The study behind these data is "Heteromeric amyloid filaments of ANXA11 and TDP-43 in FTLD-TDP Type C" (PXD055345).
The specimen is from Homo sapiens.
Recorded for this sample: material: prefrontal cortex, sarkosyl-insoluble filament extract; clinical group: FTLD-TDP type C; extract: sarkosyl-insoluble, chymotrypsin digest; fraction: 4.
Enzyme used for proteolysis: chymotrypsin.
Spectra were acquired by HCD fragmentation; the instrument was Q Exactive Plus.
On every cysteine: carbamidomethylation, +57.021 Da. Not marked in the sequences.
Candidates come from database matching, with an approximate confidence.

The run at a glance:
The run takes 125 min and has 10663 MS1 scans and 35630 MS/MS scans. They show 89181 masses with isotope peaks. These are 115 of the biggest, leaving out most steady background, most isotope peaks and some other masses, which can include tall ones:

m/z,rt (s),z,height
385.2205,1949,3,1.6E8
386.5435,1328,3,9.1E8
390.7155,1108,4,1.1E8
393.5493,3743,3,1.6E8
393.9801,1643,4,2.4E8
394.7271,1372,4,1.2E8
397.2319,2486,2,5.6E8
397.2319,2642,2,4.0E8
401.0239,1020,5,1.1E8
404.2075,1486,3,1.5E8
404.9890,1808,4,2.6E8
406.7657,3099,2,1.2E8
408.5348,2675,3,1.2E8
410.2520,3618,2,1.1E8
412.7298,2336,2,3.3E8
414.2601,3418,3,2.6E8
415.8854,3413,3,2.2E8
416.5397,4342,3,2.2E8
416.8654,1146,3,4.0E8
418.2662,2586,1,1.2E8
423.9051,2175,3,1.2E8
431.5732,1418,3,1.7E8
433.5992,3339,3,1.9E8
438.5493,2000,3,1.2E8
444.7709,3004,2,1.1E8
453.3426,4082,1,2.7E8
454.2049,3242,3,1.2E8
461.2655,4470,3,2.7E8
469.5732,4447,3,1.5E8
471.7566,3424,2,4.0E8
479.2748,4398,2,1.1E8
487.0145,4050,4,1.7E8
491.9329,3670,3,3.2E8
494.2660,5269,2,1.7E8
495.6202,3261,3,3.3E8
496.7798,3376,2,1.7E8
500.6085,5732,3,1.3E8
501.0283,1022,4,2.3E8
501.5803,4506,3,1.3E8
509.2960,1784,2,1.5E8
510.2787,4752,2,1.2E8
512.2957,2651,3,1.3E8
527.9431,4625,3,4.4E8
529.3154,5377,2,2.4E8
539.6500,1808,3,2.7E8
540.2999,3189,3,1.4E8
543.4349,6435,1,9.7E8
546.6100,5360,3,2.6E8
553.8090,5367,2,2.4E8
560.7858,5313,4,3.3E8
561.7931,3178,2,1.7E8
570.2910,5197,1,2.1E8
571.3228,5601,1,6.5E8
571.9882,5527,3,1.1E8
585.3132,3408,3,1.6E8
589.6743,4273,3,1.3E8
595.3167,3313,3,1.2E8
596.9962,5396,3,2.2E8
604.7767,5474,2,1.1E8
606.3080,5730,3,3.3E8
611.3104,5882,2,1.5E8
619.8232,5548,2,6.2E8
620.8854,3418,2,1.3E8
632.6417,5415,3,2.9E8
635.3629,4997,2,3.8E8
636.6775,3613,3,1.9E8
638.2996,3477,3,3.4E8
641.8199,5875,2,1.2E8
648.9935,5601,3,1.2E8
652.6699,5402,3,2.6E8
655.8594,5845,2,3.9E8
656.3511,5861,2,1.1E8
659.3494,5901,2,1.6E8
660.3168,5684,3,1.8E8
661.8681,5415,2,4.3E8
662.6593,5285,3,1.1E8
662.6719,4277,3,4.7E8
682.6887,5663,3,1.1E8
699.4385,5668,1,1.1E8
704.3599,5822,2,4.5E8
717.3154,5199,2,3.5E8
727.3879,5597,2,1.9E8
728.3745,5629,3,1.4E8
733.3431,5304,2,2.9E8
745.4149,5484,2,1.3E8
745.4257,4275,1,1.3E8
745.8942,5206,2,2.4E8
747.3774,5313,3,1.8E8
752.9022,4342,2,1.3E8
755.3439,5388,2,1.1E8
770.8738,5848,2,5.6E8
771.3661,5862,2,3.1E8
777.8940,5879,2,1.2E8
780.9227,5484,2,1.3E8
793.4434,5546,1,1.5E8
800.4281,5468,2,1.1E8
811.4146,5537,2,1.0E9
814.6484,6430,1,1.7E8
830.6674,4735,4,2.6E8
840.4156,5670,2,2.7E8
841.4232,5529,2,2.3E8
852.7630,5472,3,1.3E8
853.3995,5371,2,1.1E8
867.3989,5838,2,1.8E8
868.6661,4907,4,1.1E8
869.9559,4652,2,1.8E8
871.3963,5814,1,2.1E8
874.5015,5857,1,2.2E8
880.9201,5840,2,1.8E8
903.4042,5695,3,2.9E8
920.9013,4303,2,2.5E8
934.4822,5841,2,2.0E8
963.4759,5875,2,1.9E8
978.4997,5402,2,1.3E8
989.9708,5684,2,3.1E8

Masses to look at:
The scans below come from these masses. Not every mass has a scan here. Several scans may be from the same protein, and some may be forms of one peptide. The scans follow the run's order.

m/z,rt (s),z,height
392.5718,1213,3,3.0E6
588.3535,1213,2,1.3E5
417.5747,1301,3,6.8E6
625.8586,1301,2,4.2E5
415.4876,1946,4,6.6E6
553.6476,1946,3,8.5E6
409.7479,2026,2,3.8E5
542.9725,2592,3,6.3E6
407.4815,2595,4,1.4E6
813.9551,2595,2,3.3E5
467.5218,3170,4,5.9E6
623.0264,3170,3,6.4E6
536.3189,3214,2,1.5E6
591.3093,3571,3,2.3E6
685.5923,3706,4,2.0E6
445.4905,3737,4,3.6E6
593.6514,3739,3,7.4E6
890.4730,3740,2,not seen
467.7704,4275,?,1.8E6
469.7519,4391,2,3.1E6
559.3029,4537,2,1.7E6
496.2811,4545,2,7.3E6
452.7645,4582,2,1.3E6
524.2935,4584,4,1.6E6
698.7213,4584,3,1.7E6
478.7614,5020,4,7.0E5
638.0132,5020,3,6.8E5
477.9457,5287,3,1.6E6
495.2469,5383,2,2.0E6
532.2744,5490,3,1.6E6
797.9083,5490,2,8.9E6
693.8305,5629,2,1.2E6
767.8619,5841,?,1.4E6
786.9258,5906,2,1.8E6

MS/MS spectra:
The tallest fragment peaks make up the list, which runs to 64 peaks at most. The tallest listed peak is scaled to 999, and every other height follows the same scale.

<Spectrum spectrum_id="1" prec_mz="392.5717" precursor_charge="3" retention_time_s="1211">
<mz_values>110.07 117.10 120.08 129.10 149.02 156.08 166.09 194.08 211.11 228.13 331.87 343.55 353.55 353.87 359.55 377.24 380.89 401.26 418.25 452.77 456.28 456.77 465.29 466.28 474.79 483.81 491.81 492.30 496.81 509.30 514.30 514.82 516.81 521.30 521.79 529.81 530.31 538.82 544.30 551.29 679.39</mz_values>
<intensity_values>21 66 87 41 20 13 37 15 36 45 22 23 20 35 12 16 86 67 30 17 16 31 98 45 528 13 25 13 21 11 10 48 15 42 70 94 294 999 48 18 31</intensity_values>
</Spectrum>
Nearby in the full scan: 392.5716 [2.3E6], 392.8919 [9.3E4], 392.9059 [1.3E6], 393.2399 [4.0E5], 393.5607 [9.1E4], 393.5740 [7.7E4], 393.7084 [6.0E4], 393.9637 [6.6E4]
Possible sequences:
1) VQIRKARGTF - 99%
Protein: Cytoplasmic dynein 1 heavy chain 1 (DYNC1H1, Q14204)
Peak assignments: y(1) 166.09 | y(5) 551.29 | y(6) 679.39 | y(7)++ 418.25 | y(8)++ 474.79 | y(9)++ 538.82 | y(9)+++ 359.55 | b(2) 228.13 | y(8)-NH3++ 466.28 | y(9)-H2O++ 529.81 | y(9)-NH3++ 530.31 | b(2)-NH3 211.11 | b(9)-H2O++ 496.81 | imm. F 120.08

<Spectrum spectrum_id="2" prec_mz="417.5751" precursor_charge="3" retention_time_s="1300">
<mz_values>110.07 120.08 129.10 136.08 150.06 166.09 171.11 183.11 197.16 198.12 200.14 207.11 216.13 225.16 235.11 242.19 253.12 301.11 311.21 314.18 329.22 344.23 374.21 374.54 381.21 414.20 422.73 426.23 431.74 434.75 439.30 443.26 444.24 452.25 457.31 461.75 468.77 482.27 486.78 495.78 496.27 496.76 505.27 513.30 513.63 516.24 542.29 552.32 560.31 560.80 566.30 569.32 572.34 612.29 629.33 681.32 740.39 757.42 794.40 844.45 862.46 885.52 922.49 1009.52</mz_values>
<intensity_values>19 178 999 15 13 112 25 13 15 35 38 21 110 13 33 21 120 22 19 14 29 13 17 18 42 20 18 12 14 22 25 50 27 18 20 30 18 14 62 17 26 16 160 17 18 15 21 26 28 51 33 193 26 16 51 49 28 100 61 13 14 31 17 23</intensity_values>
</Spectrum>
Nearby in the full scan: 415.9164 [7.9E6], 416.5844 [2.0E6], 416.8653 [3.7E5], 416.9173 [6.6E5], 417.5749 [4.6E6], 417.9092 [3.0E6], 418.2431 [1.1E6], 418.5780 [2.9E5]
Possible sequences:
1) IKSKIDNAKSF - 99%
Protein: Cytoplasmic dynein 1 heavy chain 1 (DYNC1H1, Q14204)
Peak assignments: y(1) 166.09 | y(2) 253.12 | y(3) 381.21 | y(4) 452.25 | y(5) 566.30 | y(6) 681.32 | y(7) 794.40 | y(8)++ 461.75 | y(9) 1009.52 | y(9)++ 505.27 | y(10)++ 569.32 | b(2) 242.19 | b(3) 329.22 | b(4) 457.31 | y(2)-H2O 235.11 | y(9)-H2O++ 496.27 | y(10)-H2O++ 560.31 | y(10)-NH3++ 560.80 | b(2)-NH3 225.16 | b(3)-H2O 311.21 | b(4)-H2O 439.30 | int DNA 301.11 | int NAK 314.18 | int KSK 344.23 | int IDNA 414.20 | int SKID 444.24 | imm. F 120.08

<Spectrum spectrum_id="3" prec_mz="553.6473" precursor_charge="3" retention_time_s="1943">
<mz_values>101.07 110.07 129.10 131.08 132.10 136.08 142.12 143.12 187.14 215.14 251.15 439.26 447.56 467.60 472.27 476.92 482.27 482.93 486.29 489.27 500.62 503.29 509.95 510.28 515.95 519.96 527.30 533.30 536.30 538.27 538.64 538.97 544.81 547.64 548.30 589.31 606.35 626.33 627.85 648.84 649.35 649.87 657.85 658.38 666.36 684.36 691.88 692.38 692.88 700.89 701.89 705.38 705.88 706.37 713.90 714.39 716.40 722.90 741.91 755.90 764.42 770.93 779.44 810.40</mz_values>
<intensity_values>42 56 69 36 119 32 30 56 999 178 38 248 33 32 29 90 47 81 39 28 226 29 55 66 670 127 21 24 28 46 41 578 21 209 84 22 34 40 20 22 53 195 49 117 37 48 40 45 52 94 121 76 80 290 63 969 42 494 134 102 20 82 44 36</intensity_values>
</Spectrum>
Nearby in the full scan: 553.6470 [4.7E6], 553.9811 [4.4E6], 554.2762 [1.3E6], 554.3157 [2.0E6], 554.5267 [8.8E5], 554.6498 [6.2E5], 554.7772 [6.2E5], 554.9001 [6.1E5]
Possible sequences:
1) TIESTRVRGRTGNVL - 99%
Protein: Cytoplasmic dynein 1 heavy chain 1 (DYNC1H1, Q14204)
Peak assignments: y(1) 132.10 | y(5) 503.29 | y(7) 716.40 | y(9)++ 486.29 | y(12)++ 658.38 | y(12)+++ 439.26 | y(13)++ 722.90 | y(13)+++ 482.27 | y(14)++ 779.44 | y(14)+++ 519.96 | b(2) 215.14 | b(8)++ 472.27 | b(14)++ 764.42 | y(11)-NH3++ 606.35 | y(12)-NH3++ 649.87 | y(13)-H2O++ 713.90 | y(13)-NH3++ 714.39 | y(14)-NH3++ 770.93 | b(12)-NH3++ 649.35 | b(13)-H2O++ 705.88 | b(13)-NH3++ 706.37 | b(14)-NH3++ 755.90 | a(2) 187.14 | prec-H2O+++ 547.64

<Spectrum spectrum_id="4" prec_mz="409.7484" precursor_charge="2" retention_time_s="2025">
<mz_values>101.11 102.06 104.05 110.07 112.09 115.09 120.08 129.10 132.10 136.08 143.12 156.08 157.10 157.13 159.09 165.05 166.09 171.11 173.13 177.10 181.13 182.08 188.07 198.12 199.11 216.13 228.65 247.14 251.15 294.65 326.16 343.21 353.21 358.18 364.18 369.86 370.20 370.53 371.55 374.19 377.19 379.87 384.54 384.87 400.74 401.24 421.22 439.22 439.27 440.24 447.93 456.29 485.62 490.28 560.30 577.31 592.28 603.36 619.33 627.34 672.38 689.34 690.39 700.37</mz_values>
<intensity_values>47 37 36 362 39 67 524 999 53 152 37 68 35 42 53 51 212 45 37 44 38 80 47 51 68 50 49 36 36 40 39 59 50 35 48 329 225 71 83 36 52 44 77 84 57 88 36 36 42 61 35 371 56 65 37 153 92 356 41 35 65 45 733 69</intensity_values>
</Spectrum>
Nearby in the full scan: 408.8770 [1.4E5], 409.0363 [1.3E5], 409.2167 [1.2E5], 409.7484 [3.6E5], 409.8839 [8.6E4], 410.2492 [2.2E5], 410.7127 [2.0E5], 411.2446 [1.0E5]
Possible sequences:
1) KSFPARL - 99%
Protein: Cytoplasmic dynein 1 heavy chain 1 (DYNC1H1, Q14204)
Peak assignments: y(1) 132.10 | y(4) 456.29 | y(4)++ 228.65 | y(5) 603.36 | y(6) 690.39 | b(2) 216.13 | y(6)-H2O 672.38 | b(2)-H2O 198.12 | b(2)-NH3 199.11 | a(1) 101.11 | prec-H2O++ 400.74 | prec-NH3++ 401.24 | imm. R-NH3 112.09 | imm. F 120.08

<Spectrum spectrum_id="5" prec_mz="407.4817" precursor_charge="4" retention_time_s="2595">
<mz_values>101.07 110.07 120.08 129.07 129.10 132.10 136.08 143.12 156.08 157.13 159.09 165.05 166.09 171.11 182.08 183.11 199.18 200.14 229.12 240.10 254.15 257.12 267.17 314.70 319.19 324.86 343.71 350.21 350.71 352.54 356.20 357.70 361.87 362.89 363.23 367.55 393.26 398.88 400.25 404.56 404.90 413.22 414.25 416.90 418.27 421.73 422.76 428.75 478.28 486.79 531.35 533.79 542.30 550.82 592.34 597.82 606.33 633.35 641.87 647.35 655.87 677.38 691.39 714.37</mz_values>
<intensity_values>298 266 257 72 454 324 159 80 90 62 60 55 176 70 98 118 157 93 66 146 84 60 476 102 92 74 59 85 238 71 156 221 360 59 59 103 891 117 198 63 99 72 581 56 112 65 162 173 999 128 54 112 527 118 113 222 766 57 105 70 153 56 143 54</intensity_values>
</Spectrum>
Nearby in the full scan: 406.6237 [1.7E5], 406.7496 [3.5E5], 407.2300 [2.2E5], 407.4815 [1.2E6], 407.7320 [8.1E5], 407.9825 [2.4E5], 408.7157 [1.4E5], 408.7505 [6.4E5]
Possible sequences:
1) RRKDSAIQQQVANL - 99%
Protein: Cytoplasmic dynein 1 heavy chain 1 (DYNC1H1, Q14204)
Peak assignments: y(1) 132.10 | b(6)++ 357.70 | b(7)++ 414.25 | b(8)++ 478.28 | b(8)+++ 319.19 | b(9)++ 542.30 | b(9)+++ 361.87 | b(10)++ 606.33 | b(10)+++ 404.56 | b(11)++ 655.87 | b(12)++ 691.39 | y(2)-NH3 229.12 | b(9)-NH3++ 533.79 | b(10)-NH3++ 597.82 | b(11)-NH3++ 647.35 | int VA-CO 143.12 | int VA 171.11 | int QQ 257.12 | imm. Q 101.07

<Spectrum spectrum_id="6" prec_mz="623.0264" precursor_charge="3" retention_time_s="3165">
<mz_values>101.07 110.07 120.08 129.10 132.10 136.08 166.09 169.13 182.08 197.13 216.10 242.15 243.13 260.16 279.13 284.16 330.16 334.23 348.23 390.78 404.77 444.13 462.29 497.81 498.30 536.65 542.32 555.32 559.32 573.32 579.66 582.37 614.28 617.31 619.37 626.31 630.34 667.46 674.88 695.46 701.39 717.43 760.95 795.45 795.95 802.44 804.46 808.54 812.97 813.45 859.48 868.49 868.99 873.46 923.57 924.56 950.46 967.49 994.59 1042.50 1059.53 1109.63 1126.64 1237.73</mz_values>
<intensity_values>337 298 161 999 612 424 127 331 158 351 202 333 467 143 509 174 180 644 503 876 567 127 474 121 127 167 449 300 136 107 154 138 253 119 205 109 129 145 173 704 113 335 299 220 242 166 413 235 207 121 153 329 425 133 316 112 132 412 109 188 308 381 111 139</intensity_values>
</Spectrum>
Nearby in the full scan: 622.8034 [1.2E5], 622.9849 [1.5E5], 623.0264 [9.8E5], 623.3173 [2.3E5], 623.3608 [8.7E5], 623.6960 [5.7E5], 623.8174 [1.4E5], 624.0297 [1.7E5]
Possible sequences:
1) IKRTPVIDADKPVSSQL - 99%
Protein: Cytoplasmic dynein 1 heavy chain 1 (DYNC1H1, Q14204)
Peak assignments: y(1) 132.10 | y(2) 260.16 | y(6) 630.34 | y(8) 873.46 | y(10) 1059.53 | y(15)++ 813.45 | b(6) 695.46 | b(6)++ 348.23 | b(7) 808.54 | b(7)++ 404.77 | b(8) 923.57 | b(8)++ 462.29 | b(9) 994.59 | b(9)++ 497.81 | b(10) 1109.63 | b(10)++ 555.32 | b(11) 1237.73 | b(11)++ 619.37 | b(13)++ 717.43 | b(14)++ 760.95 | b(15)++ 804.46 | b(16)++ 868.49 | y(2)-H2O 242.15 | y(2)-NH3 243.13 | y(3)-NH3 330.16 | y(10)-NH3 1042.50 | y(16)-NH3++ 868.99 | b(15)-H2O++ 795.45 | b(15)-NH3++ 795.95 | b(16)-H2O++ 859.48 | a(6) 667.46 | int PV-CO 169.13 | int PV 197.13 | int SQ 216.10 | int PVS 284.16 | imm. Q 101.07 | b(9)++ iso1 498.30

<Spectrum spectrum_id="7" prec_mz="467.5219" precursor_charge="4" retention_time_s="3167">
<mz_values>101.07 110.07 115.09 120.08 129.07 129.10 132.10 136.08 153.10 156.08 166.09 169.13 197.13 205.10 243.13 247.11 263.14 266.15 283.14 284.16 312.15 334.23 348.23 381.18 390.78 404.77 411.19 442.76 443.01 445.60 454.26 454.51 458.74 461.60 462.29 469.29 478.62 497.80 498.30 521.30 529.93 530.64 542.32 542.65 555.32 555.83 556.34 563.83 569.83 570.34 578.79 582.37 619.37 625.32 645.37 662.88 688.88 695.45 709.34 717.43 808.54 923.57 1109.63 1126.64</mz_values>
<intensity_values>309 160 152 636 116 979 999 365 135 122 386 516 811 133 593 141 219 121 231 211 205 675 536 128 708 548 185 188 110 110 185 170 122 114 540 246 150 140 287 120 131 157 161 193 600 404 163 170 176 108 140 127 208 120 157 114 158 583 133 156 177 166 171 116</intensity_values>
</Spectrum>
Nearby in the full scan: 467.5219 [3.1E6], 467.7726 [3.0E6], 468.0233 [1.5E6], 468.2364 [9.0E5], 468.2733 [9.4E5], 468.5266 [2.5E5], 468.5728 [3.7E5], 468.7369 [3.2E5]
The same neutral mass as scan 6, in a different charge state and at about the same time. The peaks in common include that scan's b(8), b(8)++, b(9)++, b(10), b(10)++, b(11)++, b(13)++ and y(1).
Possible sequences:
1) IKRTPVIDADKPVSSQL - 99%
Protein: Cytoplasmic dynein 1 heavy chain 1 (DYNC1H1, Q14204)
Peak assignments: y(1) 132.10 | b(6) 695.45 | b(6)++ 348.23 | b(7) 808.54 | b(7)++ 404.77 | b(8) 923.57 | b(8)++ 462.29 | b(9)++ 497.80 | b(10) 1109.63 | b(10)++ 555.32 | b(11)++ 619.37 | b(12)+++ 445.60 | b(13)++ 717.43 | b(13)+++ 478.62 | y(2)-NH3 243.13 | int PVS-H2O 266.15 | int PVS 284.16 | imm. Q 101.07

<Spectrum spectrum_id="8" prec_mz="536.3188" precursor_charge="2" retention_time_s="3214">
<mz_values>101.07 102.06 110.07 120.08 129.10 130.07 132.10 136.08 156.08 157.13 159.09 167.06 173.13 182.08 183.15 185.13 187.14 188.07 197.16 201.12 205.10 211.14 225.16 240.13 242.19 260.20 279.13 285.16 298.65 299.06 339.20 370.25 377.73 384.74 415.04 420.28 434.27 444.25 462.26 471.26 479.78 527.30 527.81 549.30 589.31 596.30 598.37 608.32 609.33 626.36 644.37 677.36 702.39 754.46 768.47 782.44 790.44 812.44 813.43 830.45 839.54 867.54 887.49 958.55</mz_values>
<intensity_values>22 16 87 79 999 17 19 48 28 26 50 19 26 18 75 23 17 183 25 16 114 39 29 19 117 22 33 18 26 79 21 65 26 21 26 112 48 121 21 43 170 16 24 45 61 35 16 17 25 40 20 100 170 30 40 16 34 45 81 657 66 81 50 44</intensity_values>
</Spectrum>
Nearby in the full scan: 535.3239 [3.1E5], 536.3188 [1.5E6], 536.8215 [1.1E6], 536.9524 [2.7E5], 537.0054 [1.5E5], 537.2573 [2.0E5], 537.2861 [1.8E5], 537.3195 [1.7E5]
Possible sequences:
1) LKQIREVW - 99%
Protein: Cytoplasmic dynein 1 heavy chain 1 (DYNC1H1, Q14204)
Peak assignments: y(1) 205.10 | y(4) 589.31 | y(5) 702.39 | y(6) 830.45 | y(7) 958.55 | y(7)++ 479.78 | b(2) 242.19 | b(3) 370.25 | b(6) 768.47 | b(6)++ 384.74 | b(7) 867.54 | b(7)++ 434.27 | y(6)-H2O 812.44 | y(6)-NH3 813.43 | y(7)-NH3++ 471.26 | b(2)-NH3 225.16 | a(7) 839.54 | imm. Q 101.07 | imm. E 102.06 | imm. W 159.09

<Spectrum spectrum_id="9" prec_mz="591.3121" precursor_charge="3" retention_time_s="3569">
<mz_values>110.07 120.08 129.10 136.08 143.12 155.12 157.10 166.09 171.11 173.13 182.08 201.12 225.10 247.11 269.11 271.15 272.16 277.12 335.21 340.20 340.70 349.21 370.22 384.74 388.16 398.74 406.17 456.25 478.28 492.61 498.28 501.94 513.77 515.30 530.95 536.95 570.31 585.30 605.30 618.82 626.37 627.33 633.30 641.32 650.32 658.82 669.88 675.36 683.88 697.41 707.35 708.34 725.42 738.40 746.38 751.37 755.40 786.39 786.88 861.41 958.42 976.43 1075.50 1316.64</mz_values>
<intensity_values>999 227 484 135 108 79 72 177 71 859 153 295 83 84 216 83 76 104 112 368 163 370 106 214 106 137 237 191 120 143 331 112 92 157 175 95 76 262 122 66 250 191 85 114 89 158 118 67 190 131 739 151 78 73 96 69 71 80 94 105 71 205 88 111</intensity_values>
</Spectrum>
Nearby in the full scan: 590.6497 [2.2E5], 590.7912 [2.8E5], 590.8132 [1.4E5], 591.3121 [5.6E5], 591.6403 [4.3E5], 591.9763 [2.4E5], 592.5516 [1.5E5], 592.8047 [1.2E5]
Possible sequences:
1) NRVQKAVDDLNLHSY - 90%
Protein: Cytoplasmic dynein 1 heavy chain 1 (DYNC1H1, Q14204)
Peak assignments: y(1) 182.08 | y(2) 269.11 | y(3) 406.17 | y(5) 633.30 | y(6) 746.38 | y(7) 861.41 | y(8) 976.43 | y(9) 1075.50 | b(2) 271.15 | b(3) 370.22 | b(4) 498.28 | b(5) 626.37 | b(6) 697.41 | b(6)++ 349.21 | b(7)++ 398.74 | b(8)++ 456.25 | b(9)++ 513.77 | b(10)++ 570.31 | b(11)++ 627.33 | b(12)++ 683.88 | y(3)-H2O 388.16 | y(8)-H2O 958.42 | b(6)-H2O++ 340.20 | b(11)-NH3++ 618.82 | b(12)-NH3++ 675.36 | prec-H2O+++ 585.30 | int AV-CO 143.12 | int AV 171.11 | int HS 225.10 | int LNLH 478.28 | imm. H 110.07 | imm. Y 136.08

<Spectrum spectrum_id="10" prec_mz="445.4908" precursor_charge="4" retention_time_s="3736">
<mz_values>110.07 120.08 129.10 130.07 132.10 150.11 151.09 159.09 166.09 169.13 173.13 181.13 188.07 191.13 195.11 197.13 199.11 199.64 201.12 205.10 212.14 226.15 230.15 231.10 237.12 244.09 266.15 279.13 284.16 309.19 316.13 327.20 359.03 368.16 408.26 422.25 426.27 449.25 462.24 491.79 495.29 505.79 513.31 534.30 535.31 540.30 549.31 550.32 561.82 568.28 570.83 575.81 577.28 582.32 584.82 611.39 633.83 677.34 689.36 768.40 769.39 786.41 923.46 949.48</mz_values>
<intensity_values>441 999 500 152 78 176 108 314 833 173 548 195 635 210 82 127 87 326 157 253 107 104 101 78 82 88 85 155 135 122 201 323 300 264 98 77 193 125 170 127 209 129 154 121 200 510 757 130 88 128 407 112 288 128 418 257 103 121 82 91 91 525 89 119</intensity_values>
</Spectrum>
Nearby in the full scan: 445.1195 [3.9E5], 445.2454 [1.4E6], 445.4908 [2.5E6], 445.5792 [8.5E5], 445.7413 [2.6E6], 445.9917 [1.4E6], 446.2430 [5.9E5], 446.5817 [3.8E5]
Possible sequences:
1) KTPVSITEHPKINEW - 99%
Protein: Cytoplasmic dynein 1 heavy chain 1 (DYNC1H1, Q14204)
Peak assignments: y(1) 205.10 | y(5) 689.36 | y(6) 786.41 | y(7) 923.46 | y(7)++ 462.24 | y(9)++ 577.28 | y(10)++ 633.83 | y(11)++ 677.34 | b(2) 230.15 | b(3) 327.20 | b(4) 426.27 | b(5) 513.31 | y(2)-H2O 316.13 | y(6)-H2O 768.40 | y(6)-NH3 769.39 | y(9)-H2O++ 568.28 | b(2)-H2O 212.14 | b(3)-H2O 309.19 | b(4)-H2O 408.26 | b(5)-H2O 495.29 | int PVS-H2O 266.15 | int PVS 284.16 | int TEH 368.16 | int PKINE 582.32 | imm. H 110.07 | imm. W 159.09

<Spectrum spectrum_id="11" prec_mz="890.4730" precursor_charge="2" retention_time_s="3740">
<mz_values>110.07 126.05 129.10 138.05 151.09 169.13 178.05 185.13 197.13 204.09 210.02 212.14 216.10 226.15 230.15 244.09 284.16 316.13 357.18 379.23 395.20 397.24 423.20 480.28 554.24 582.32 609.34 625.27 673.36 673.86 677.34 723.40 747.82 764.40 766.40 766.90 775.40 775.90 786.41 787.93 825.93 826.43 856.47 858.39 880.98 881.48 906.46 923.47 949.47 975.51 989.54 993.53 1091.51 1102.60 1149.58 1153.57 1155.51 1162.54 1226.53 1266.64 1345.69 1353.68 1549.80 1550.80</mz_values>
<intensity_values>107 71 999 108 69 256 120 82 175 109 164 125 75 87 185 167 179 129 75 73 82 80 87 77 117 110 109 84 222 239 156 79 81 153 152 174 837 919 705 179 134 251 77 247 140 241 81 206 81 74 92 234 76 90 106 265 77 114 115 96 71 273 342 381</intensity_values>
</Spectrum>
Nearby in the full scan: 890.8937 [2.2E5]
Possible sequences:
1) KTPVSITEHPKINEW selected as M+1 - 99%
Protein: Cytoplasmic dynein 1 heavy chain 1 (DYNC1H1, Q14204)
Peak assignments: y(6) 786.41 | y(7) 923.47 | y(9) 1153.57 | y(10) 1266.64 | y(11) 1353.68 | y(11)++ 677.34 | y(13) 1549.80 | y(13)++ 775.40 | y(14)++ 825.93 | b(2) 230.15 | b(8) 856.47 | b(9) 993.53 | b(13)++ 723.40 | b(14)++ 787.93 | y(2)-H2O 316.13 | y(7)-NH3 906.46 | y(13)-H2O++ 766.40 | y(13)-NH3++ 766.90 | b(2)-H2O 212.14 | b(9)-H2O 975.51 | prec-H2O++ 880.98 | prec-NH3++ 881.48 | int PV-CO 169.13 | int PV 197.13 | int NE-CO 216.10 | int PK 226.15 | int NE 244.09 | int PVS 284.16 | int INE 357.18 | int PVSI 397.24 | int PKINE 582.32 | imm. H 110.07 | y(13)++ iso1 775.90 | y(14)++ iso1 826.43 | y(13) iso1 1550.80

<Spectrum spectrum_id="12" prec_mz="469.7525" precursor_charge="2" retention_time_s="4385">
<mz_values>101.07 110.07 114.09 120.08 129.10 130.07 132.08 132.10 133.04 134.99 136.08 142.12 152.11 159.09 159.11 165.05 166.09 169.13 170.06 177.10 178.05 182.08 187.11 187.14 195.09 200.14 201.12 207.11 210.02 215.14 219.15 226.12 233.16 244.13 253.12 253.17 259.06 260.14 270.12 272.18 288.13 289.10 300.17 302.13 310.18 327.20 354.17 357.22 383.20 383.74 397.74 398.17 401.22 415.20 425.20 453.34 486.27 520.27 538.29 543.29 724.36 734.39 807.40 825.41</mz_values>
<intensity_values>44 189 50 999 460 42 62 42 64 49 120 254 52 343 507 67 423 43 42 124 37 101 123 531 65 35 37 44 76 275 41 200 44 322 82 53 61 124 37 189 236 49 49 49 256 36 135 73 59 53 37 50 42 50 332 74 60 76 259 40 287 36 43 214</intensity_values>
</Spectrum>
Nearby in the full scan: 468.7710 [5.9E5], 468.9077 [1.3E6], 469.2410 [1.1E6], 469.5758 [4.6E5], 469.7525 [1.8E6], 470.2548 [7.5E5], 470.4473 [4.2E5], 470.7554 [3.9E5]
Possible sequences:
1) ITWIDKY - 98%
Protein: Cytoplasmic dynein 1 heavy chain 1 (DYNC1H1, Q14204)
Peak assignments: y(1) 182.08 | y(2) 310.18 | y(3) 425.20 | y(4) 538.29 | y(5) 724.36 | y(6) 825.41 | b(2) 215.14 | b(3) 401.22 | y(5)-NH3++ 354.17 | y(6)-H2O 807.40 | a(2) 187.14 | int IDK 357.22 | int WID 415.20 | int WIDK 543.29 | imm. Y 136.08 | imm. W 159.09

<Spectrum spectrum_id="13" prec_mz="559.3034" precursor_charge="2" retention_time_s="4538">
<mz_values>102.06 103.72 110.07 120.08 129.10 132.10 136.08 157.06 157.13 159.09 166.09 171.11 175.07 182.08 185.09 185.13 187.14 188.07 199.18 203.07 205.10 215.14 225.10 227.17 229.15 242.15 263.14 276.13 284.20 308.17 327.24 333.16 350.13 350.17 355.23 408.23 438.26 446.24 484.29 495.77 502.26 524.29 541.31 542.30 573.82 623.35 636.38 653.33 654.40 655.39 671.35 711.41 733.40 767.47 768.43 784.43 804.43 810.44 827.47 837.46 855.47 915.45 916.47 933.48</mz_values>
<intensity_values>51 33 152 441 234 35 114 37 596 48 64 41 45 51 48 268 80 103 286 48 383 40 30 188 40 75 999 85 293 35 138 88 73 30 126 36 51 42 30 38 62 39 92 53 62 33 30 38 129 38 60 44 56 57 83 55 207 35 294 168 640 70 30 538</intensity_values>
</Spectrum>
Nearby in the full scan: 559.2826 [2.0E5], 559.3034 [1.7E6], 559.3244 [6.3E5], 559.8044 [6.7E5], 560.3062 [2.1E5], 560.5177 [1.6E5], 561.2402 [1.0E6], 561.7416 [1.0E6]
Possible sequences:
1) ALEARLGGSPF - 99%
Protein: Cytoplasmic dynein 1 heavy chain 1 (DYNC1H1, Q14204)
Peak assignments: y(1) 166.09 | y(2) 263.14 | y(3) 350.17 | y(7) 733.40 | y(8) 804.43 | y(9) 933.48 | b(2) 185.13 | b(5) 541.31 | b(6) 654.40 | b(7) 711.41 | b(8) 768.43 | b(9) 855.47 | b(6)-H2O 636.38 | b(9)-H2O 837.46 | a(2) 157.13 | a(9) 827.47 | int LG 171.11 | int SP 185.09 | imm. E 102.06 | imm. F 120.08

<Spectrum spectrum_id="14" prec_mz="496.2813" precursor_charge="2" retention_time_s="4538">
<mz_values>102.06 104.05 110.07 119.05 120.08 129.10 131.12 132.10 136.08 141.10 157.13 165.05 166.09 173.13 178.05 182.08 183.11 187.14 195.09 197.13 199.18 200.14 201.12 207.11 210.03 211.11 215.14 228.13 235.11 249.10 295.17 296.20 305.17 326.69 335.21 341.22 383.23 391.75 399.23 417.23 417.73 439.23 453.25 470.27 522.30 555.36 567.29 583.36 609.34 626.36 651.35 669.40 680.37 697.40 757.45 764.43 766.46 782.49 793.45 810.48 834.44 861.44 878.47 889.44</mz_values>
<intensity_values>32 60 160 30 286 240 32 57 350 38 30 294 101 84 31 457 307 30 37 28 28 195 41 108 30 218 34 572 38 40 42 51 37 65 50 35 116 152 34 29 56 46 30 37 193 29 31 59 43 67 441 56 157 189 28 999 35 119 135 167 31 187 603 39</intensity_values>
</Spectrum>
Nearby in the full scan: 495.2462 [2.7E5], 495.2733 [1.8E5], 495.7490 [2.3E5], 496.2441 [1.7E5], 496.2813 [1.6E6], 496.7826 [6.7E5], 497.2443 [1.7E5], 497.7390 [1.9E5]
Possible sequences:
1) LNLERALY - 99%
Protein: Cytoplasmic dynein 1 heavy chain 1 (DYNC1H1, Q14204)
Peak assignments: y(1) 182.08 | y(2) 295.17 | y(4) 522.30 | y(5) 651.35 | y(6) 764.43 | y(7) 878.47 | b(2) 228.13 | b(3) 341.22 | b(5) 626.36 | b(6) 697.40 | b(7) 810.48 | y(7)-NH3 861.44 | b(2)-NH3 211.11 | b(5)-NH3 609.34 | b(5)-NH3++ 305.17 | b(6)-NH3 680.37 | b(7)-NH3 793.45 | a(2) 200.14 | a(6) 669.40 | a(7) 782.49 | int LER 399.23 | int LERA 470.27 | imm. E 102.06 | imm. Y 136.08

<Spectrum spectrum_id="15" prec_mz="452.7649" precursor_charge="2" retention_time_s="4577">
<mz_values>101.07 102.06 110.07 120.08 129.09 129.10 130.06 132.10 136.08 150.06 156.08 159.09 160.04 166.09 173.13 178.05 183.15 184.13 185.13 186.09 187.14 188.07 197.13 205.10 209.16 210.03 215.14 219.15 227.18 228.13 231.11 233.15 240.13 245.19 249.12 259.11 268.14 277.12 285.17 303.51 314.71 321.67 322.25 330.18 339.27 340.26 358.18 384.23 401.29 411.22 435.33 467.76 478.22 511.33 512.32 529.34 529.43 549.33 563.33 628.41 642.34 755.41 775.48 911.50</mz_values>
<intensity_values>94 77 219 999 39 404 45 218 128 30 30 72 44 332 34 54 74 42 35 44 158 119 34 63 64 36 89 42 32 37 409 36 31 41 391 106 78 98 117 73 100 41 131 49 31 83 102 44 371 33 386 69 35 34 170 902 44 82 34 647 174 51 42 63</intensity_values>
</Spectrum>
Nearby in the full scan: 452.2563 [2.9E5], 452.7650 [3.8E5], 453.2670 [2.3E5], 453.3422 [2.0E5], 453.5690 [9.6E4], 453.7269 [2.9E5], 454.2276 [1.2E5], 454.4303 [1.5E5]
Possible sequences:
1) EFVQRLL - 99%
Protein: Cytoplasmic dynein 1 heavy chain 1 (DYNC1H1, Q14204)
Peak assignments: y(1) 132.10 | y(2) 245.19 | y(3) 401.29 | y(4) 529.34 | y(5) 628.41 | y(5)++ 314.71 | y(6) 775.48 | b(2) 277.12 | y(2)-H2O 227.18 | y(4)-H2O 511.33 | y(4)-NH3 512.32 | b(2)-H2O 259.11 | b(3)-H2O 358.18 | b(5)-H2O 642.34 | b(5)-H2O++ 321.67 | b(6)-H2O 755.41 | a(1) 102.06 | a(2) 249.12 | int VQ 228.13 | int QR 285.17 | int VQR 384.23 | imm. Q 101.07 | imm. F 120.08

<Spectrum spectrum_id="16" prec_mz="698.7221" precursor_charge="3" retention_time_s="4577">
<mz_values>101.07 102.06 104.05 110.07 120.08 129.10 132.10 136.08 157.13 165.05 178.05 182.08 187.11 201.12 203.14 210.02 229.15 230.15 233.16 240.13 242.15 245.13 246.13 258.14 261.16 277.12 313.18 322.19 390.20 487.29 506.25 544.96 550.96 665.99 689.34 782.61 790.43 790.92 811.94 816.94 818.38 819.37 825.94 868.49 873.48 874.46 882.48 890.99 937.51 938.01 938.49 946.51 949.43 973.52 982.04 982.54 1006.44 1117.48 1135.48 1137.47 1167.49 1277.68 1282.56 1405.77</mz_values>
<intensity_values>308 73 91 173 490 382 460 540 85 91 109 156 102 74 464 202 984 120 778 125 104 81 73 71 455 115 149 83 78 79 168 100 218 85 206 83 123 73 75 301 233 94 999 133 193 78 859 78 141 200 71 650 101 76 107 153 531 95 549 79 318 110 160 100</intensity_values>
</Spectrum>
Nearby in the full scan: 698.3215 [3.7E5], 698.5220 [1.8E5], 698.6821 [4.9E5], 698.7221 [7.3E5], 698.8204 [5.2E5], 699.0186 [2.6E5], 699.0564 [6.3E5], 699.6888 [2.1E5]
Possible sequences:
1) EKTKPVTGNLRPEEALQAL - 90%
Protein: Cytoplasmic dynein 1 heavy chain 1 (DYNC1H1, Q14204)
Peak assignments: y(1) 132.10 | y(2) 203.14 | y(16)++ 868.49 | b(2) 258.14 | b(4) 487.29 | b(14)++ 790.43 | b(15)++ 825.94 | b(16)++ 882.48 | b(17)++ 946.51 | b(18)++ 982.04 | y(3)-H2O 313.18 | b(2)-H2O 240.13 | b(9)-H2O 937.51 | b(9)-NH3 938.49 | b(15)-H2O++ 816.94 | b(16)-H2O++ 873.48 | b(17)-NH3++ 938.01 | b(18)-NH3++ 973.52 | a(1) 102.06 | a(2) 230.15 | imm. Q 101.07 | b(18)++ iso1 982.54

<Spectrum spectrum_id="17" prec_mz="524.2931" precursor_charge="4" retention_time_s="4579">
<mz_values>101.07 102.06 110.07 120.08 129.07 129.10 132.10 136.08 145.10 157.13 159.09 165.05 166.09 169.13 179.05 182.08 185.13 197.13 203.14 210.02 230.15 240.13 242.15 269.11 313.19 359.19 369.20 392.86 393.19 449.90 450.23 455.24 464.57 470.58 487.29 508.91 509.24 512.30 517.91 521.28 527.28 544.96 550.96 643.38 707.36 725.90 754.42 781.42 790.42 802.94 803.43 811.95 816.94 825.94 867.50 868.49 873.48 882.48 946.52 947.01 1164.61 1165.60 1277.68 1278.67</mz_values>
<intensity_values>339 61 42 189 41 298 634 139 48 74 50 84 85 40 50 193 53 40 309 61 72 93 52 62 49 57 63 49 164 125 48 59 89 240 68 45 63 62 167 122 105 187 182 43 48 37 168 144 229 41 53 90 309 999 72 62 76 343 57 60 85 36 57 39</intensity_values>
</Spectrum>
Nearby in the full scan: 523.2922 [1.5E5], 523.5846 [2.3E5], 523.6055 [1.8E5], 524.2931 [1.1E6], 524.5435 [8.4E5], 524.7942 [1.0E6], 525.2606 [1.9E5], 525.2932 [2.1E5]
The same neutral mass as scan 16, in a different charge state and at about the same time. Shared peaks include that scan's b(4), b(14)++, b(15)++, b(16)++, b(17)++, y(1), y(2) and y(16)++.
Possible sequences:
1) EKTKPVTGNLRPEEALQAL - 90%
Protein: Cytoplasmic dynein 1 heavy chain 1 (DYNC1H1, Q14204)
Peak assignments: y(1) 132.10 | y(2) 203.14 | y(16)++ 868.49 | b(3) 359.19 | b(4) 487.29 | b(13)++ 725.90 | b(14)++ 790.42 | b(14)+++ 527.28 | b(15)++ 825.94 | b(15)+++ 550.96 | b(16)++ 882.48 | b(17)++ 946.52 | y(2)-H2O 185.13 | y(3)-H2O 313.19 | b(2)-H2O 240.13 | b(14)-H2O++ 781.42 | b(15)-H2O++ 816.94 | b(16)-H2O++ 873.48 | a(1) 102.06 | a(2) 230.15 | int PV-CO 169.13 | int PV 197.13 | int LQ 242.15 | imm. Q 101.07

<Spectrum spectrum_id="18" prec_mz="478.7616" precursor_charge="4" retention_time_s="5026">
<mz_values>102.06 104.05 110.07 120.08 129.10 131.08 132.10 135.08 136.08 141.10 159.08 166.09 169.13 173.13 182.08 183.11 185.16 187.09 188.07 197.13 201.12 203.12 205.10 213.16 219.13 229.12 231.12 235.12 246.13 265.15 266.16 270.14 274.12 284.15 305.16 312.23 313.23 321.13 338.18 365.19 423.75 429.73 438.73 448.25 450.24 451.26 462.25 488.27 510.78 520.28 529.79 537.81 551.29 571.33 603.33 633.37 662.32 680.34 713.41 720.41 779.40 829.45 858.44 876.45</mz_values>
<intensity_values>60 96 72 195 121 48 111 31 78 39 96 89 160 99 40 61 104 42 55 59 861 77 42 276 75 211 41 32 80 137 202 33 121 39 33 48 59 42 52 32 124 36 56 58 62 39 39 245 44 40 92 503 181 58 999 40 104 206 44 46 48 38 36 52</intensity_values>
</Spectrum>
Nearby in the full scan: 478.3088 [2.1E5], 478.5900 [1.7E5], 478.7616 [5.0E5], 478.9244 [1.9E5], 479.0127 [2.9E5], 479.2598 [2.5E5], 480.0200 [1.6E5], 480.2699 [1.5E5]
Possible sequences:
1) TGSADIKHLLPVETQRF - 99%
Protein: Cytoplasmic dynein 1 heavy chain 1 (DYNC1H1, Q14204)
Peak assignments: y(1) 166.09 | y(3) 450.24 | y(4) 551.29 | y(5) 680.34 | y(6) 779.40 | y(7) 876.45 | y(7)++ 438.73 | b(2) 159.08 | b(9)++ 462.25 | b(14)+++ 488.27 | y(2)-NH3 305.16 | y(5)-H2O 662.32 | y(7)-H2O 858.44 | y(7)-H2O++ 429.73 | a(2) 131.08 | imm. E 102.06 | imm. H 110.07 | imm. F 120.08

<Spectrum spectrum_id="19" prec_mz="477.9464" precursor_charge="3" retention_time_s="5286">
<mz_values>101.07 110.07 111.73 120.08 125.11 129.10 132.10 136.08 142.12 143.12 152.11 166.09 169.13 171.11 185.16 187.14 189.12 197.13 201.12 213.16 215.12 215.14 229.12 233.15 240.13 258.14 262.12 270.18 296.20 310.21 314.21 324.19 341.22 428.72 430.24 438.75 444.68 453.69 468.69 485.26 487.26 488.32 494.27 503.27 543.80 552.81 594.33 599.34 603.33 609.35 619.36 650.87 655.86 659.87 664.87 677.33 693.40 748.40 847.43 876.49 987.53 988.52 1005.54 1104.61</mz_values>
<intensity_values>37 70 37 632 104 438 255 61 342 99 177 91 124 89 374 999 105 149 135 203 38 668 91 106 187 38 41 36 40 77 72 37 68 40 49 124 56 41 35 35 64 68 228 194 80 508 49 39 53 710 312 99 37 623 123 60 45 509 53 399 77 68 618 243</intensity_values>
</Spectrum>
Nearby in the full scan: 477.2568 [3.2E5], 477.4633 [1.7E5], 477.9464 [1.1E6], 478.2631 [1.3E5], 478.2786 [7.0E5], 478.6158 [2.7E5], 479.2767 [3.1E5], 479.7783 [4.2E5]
Possible sequences:
1) LTLVEKEMRVTL - 99%
Protein: Cytoplasmic dynein 1 heavy chain 1 (DYNC1H1, Q14204)
Peak assignments: y(1) 132.10 | y(2) 233.15 | y(4) 488.32 | y(5) 619.36 | y(6) 748.40 | y(7) 876.49 | y(7)++ 438.75 | y(8) 1005.54 | y(8)++ 503.27 | y(9) 1104.61 | y(9)++ 552.81 | y(10)++ 609.35 | y(11)++ 659.87 | b(2) 215.14 | b(11)++ 650.87 | y(3)-H2O 314.21 | y(7)-NH3++ 430.24 | y(8)-H2O 987.53 | y(8)-NH3 988.52 | y(8)-H2O++ 494.27 | y(9)-H2O++ 543.80 | b(2)-H2O 197.13 | b(3)-H2O 310.21 | a(2) 187.14 | int LV-CO 185.16 | int VT 201.12 | int LV 213.16 | int VE 229.12 | int EK-H2O 240.13 | int EK 258.14

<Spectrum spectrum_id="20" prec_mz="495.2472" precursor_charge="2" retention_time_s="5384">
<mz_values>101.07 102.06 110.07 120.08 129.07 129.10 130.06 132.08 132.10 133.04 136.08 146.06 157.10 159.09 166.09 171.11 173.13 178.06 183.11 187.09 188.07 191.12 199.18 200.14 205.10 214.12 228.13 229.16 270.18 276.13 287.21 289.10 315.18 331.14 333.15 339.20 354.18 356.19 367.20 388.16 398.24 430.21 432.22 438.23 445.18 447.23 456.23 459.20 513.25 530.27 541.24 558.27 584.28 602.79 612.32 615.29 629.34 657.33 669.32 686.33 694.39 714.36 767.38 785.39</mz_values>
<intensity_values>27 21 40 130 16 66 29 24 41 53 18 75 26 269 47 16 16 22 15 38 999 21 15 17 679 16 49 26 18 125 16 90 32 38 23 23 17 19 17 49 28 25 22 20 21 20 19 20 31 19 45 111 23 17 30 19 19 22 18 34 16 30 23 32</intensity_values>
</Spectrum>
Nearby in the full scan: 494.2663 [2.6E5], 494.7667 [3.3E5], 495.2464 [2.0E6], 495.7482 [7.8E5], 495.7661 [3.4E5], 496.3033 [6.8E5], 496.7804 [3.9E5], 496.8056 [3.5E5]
Possible sequences:
1) VGLCQVGAW - 99%
Protein: Cytoplasmic dynein 1 heavy chain 1 (DYNC1H1, Q14204)
Peak assignments: y(1) 205.10 | y(2) 276.13 | y(3) 333.15 | y(4) 432.22 | b(2) 157.10 | b(3) 270.18 | b(4) 430.21 | b(5) 558.27 | b(6) 657.33 | b(7) 714.36 | b(8) 785.39 | y(1)-H2O 187.09 | b(5)-NH3 541.24 | b(8)-H2O 767.38 | a(2) 129.10 | a(5) 530.27 | int VGA 228.13 | int GLC 331.14 | int QVGA 356.19 | int CQV 388.16 | int CQVG 445.18 | int GLCQ 459.20 | imm. Q 101.07 | imm. C(cam) 133.04 | imm. W 159.09

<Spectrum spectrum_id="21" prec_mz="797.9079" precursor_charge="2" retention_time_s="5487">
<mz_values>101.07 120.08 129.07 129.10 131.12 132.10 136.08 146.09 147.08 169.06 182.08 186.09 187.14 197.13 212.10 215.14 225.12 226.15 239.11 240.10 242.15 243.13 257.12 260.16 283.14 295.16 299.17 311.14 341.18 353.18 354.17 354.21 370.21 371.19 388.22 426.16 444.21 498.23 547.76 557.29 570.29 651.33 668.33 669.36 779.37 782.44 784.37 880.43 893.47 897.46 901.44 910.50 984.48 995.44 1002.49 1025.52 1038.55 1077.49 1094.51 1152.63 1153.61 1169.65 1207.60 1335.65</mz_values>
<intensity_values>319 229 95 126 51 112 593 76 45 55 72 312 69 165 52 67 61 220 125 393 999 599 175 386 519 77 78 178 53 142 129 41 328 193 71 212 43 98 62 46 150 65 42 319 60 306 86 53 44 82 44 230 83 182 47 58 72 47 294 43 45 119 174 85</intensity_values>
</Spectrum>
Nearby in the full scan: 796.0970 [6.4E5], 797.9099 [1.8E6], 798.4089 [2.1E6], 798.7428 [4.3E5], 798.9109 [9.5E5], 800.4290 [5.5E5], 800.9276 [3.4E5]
Possible sequences:
1) YFDPKQTDVLQQL - 99%
Protein: Cytoplasmic dynein 1 heavy chain 1 (DYNC1H1, Q14204)
Peak assignments: y(1) 132.10 | y(2) 260.16 | y(3) 388.22 | y(10) 1169.65 | b(2) 311.14 | b(3) 426.16 | b(6) 779.37 | b(8) 995.44 | b(8)++ 498.23 | b(9) 1094.51 | b(9)++ 547.76 | b(10) 1207.60 | b(11) 1335.65 | b(11)++ 668.33 | y(2)-H2O 242.15 | y(2)-NH3 243.13 | y(3)-H2O 370.21 | y(3)-NH3 371.19 | y(10)-NH3 1152.63 | b(9)-NH3 1077.49 | a(2) 283.14 | int PK 226.15 | int QQ 257.12 | int DPK 341.18 | int PKQ 354.21 | int QTDV 444.21 | int PKQTD 570.29 | int PKQTDV 669.36 | imm. Q 101.07 | imm. F 120.08 | imm. Y 136.08

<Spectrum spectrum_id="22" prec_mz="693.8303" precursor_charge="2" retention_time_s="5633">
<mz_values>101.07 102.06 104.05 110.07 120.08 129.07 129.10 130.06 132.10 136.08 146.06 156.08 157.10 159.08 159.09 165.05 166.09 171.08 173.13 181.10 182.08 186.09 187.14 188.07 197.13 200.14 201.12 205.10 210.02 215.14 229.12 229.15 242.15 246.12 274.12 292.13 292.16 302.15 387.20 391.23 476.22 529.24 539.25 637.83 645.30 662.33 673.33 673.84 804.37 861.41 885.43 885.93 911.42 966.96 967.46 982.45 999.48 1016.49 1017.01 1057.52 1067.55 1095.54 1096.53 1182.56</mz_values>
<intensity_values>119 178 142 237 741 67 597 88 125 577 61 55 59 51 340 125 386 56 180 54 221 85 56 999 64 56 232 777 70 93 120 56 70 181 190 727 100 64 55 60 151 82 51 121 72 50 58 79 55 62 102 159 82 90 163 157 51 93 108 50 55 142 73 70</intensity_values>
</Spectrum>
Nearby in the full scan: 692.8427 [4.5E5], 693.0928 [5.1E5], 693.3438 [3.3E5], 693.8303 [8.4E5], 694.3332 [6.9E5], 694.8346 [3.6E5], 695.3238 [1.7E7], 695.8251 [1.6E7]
Possible sequences:
1) YKVFEEDALSW - 99%
Protein: Cytoplasmic dynein 1 heavy chain 1 (DYNC1H1, Q14204)
Peak assignments: y(1) 205.10 | y(2) 292.13 | b(2) 292.16 | b(3) 391.23 | b(7) 911.42 | b(8) 982.45 | b(9) 1095.54 | b(10) 1182.56 | y(2)-H2O 274.12 | y(3)-H2O 387.20 | imm. E 102.06 | imm. F 120.08 | imm. Y 136.08 | imm. W 159.09

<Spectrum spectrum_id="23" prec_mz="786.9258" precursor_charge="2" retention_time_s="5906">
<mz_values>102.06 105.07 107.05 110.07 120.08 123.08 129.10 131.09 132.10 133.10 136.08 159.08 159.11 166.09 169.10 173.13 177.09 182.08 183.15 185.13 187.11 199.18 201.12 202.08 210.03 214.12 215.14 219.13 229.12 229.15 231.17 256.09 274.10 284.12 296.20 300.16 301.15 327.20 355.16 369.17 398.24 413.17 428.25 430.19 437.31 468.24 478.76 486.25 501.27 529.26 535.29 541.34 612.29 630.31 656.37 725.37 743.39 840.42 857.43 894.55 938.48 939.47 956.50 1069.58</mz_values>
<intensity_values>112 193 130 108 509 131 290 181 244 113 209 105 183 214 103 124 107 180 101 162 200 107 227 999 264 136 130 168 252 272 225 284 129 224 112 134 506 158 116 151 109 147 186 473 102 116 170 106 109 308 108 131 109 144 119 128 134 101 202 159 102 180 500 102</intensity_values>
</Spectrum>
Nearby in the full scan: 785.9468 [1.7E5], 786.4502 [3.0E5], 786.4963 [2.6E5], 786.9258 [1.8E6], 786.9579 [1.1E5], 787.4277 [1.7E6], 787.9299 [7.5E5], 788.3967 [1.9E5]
Possible sequences:
1) SNVEVTLNVLADSVL - 99%
Protein: Cytoplasmic dynein 1 heavy chain 1 (DYNC1H1, Q14204)
Peak assignments: y(1) 132.10 | y(2) 231.17 | b(2) 202.08 | b(3) 301.15 | b(4) 430.19 | b(5) 529.26 | b(6) 630.31 | b(7) 743.39 | b(8) 857.43 | b(9) 956.50 | b(10) 1069.58 | y(5)-H2O 486.25 | b(3)-NH3 284.12 | b(4)-NH3 413.17 | b(6)-H2O 612.29 | b(7)-H2O 725.37 | b(8)-NH3 840.42 | a(5) 501.27 | int ADS-H2O 256.09 | int ADS 274.10 | int LAD 300.16 | int LNV 327.20 | int NVLA 398.24 | int VTLN 428.25 | imm. E 102.06

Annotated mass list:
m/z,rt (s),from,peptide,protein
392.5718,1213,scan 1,VQIRKARGTF,DYNC1H1
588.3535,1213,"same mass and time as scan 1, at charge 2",VQIRKARGTF,DYNC1H1
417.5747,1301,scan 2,IKSKIDNAKSF,DYNC1H1
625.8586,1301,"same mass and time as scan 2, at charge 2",IKSKIDNAKSF,DYNC1H1
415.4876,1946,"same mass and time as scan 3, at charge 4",TIESTRVRGRTGNVL,DYNC1H1
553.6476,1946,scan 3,TIESTRVRGRTGNVL,DYNC1H1
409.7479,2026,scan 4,KSFPARL,DYNC1H1
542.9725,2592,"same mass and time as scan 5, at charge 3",RRKDSAIQQQVANL,DYNC1H1
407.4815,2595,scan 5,RRKDSAIQQQVANL,DYNC1H1
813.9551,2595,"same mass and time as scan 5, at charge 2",RRKDSAIQQQVANL,DYNC1H1
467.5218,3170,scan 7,IKRTPVIDADKPVSSQL,DYNC1H1
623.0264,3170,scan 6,IKRTPVIDADKPVSSQL,DYNC1H1
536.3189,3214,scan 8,LKQIREVW,DYNC1H1
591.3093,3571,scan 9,NRVQKAVDDLNLHSY,DYNC1H1
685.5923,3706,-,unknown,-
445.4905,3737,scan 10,KTPVSITEHPKINEW,DYNC1H1
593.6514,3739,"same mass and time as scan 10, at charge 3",KTPVSITEHPKINEW,DYNC1H1
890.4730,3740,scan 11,KTPVSITEHPKINEW selected as M+1,DYNC1H1
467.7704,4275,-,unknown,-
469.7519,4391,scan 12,ITWIDKY,DYNC1H1
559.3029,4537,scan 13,ALEARLGGSPF,DYNC1H1
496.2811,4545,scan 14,LNLERALY,DYNC1H1
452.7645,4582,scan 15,EFVQRLL,DYNC1H1
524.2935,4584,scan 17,EKTKPVTGNLRPEEALQAL,DYNC1H1
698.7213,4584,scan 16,EKTKPVTGNLRPEEALQAL,DYNC1H1
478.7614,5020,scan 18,TGSADIKHLLPVETQRF,DYNC1H1
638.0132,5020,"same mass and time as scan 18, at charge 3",TGSADIKHLLPVETQRF,DYNC1H1
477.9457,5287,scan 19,LTLVEKEMRVTL,DYNC1H1
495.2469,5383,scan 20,VGLCQVGAW,DYNC1H1
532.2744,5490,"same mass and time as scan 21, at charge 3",YFDPKQTDVLQQL,DYNC1H1
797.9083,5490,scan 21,YFDPKQTDVLQQL,DYNC1H1
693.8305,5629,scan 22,YKVFEEDALSW,DYNC1H1
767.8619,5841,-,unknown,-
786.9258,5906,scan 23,SNVEVTLNVLADSVL,DYNC1H1

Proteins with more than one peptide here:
- Scans 1, 2, 3, 4, 5, 6, 7, 8, 9, 10, 11, 12, 13, 14, 15, 16, 17, 18, 19, 20, 21, 22 and 23: 20 peptides of Cytoplasmic dynein 1 heavy chain 1 (DYNC1H1, Q14204). These scans cover residues 119-135, 279-286, 719-733, 879-893, 1084-1093, 1226-1239, 1262-1280, 1371-1377, 1384-1390, 1463-1470, 1513-1523, 1552-1568, 1687-1713, 1739-1745, 1783-1797, 1826-1836, 1845-1857, 1895-1905 and 1946-1954 of its 4646 residues.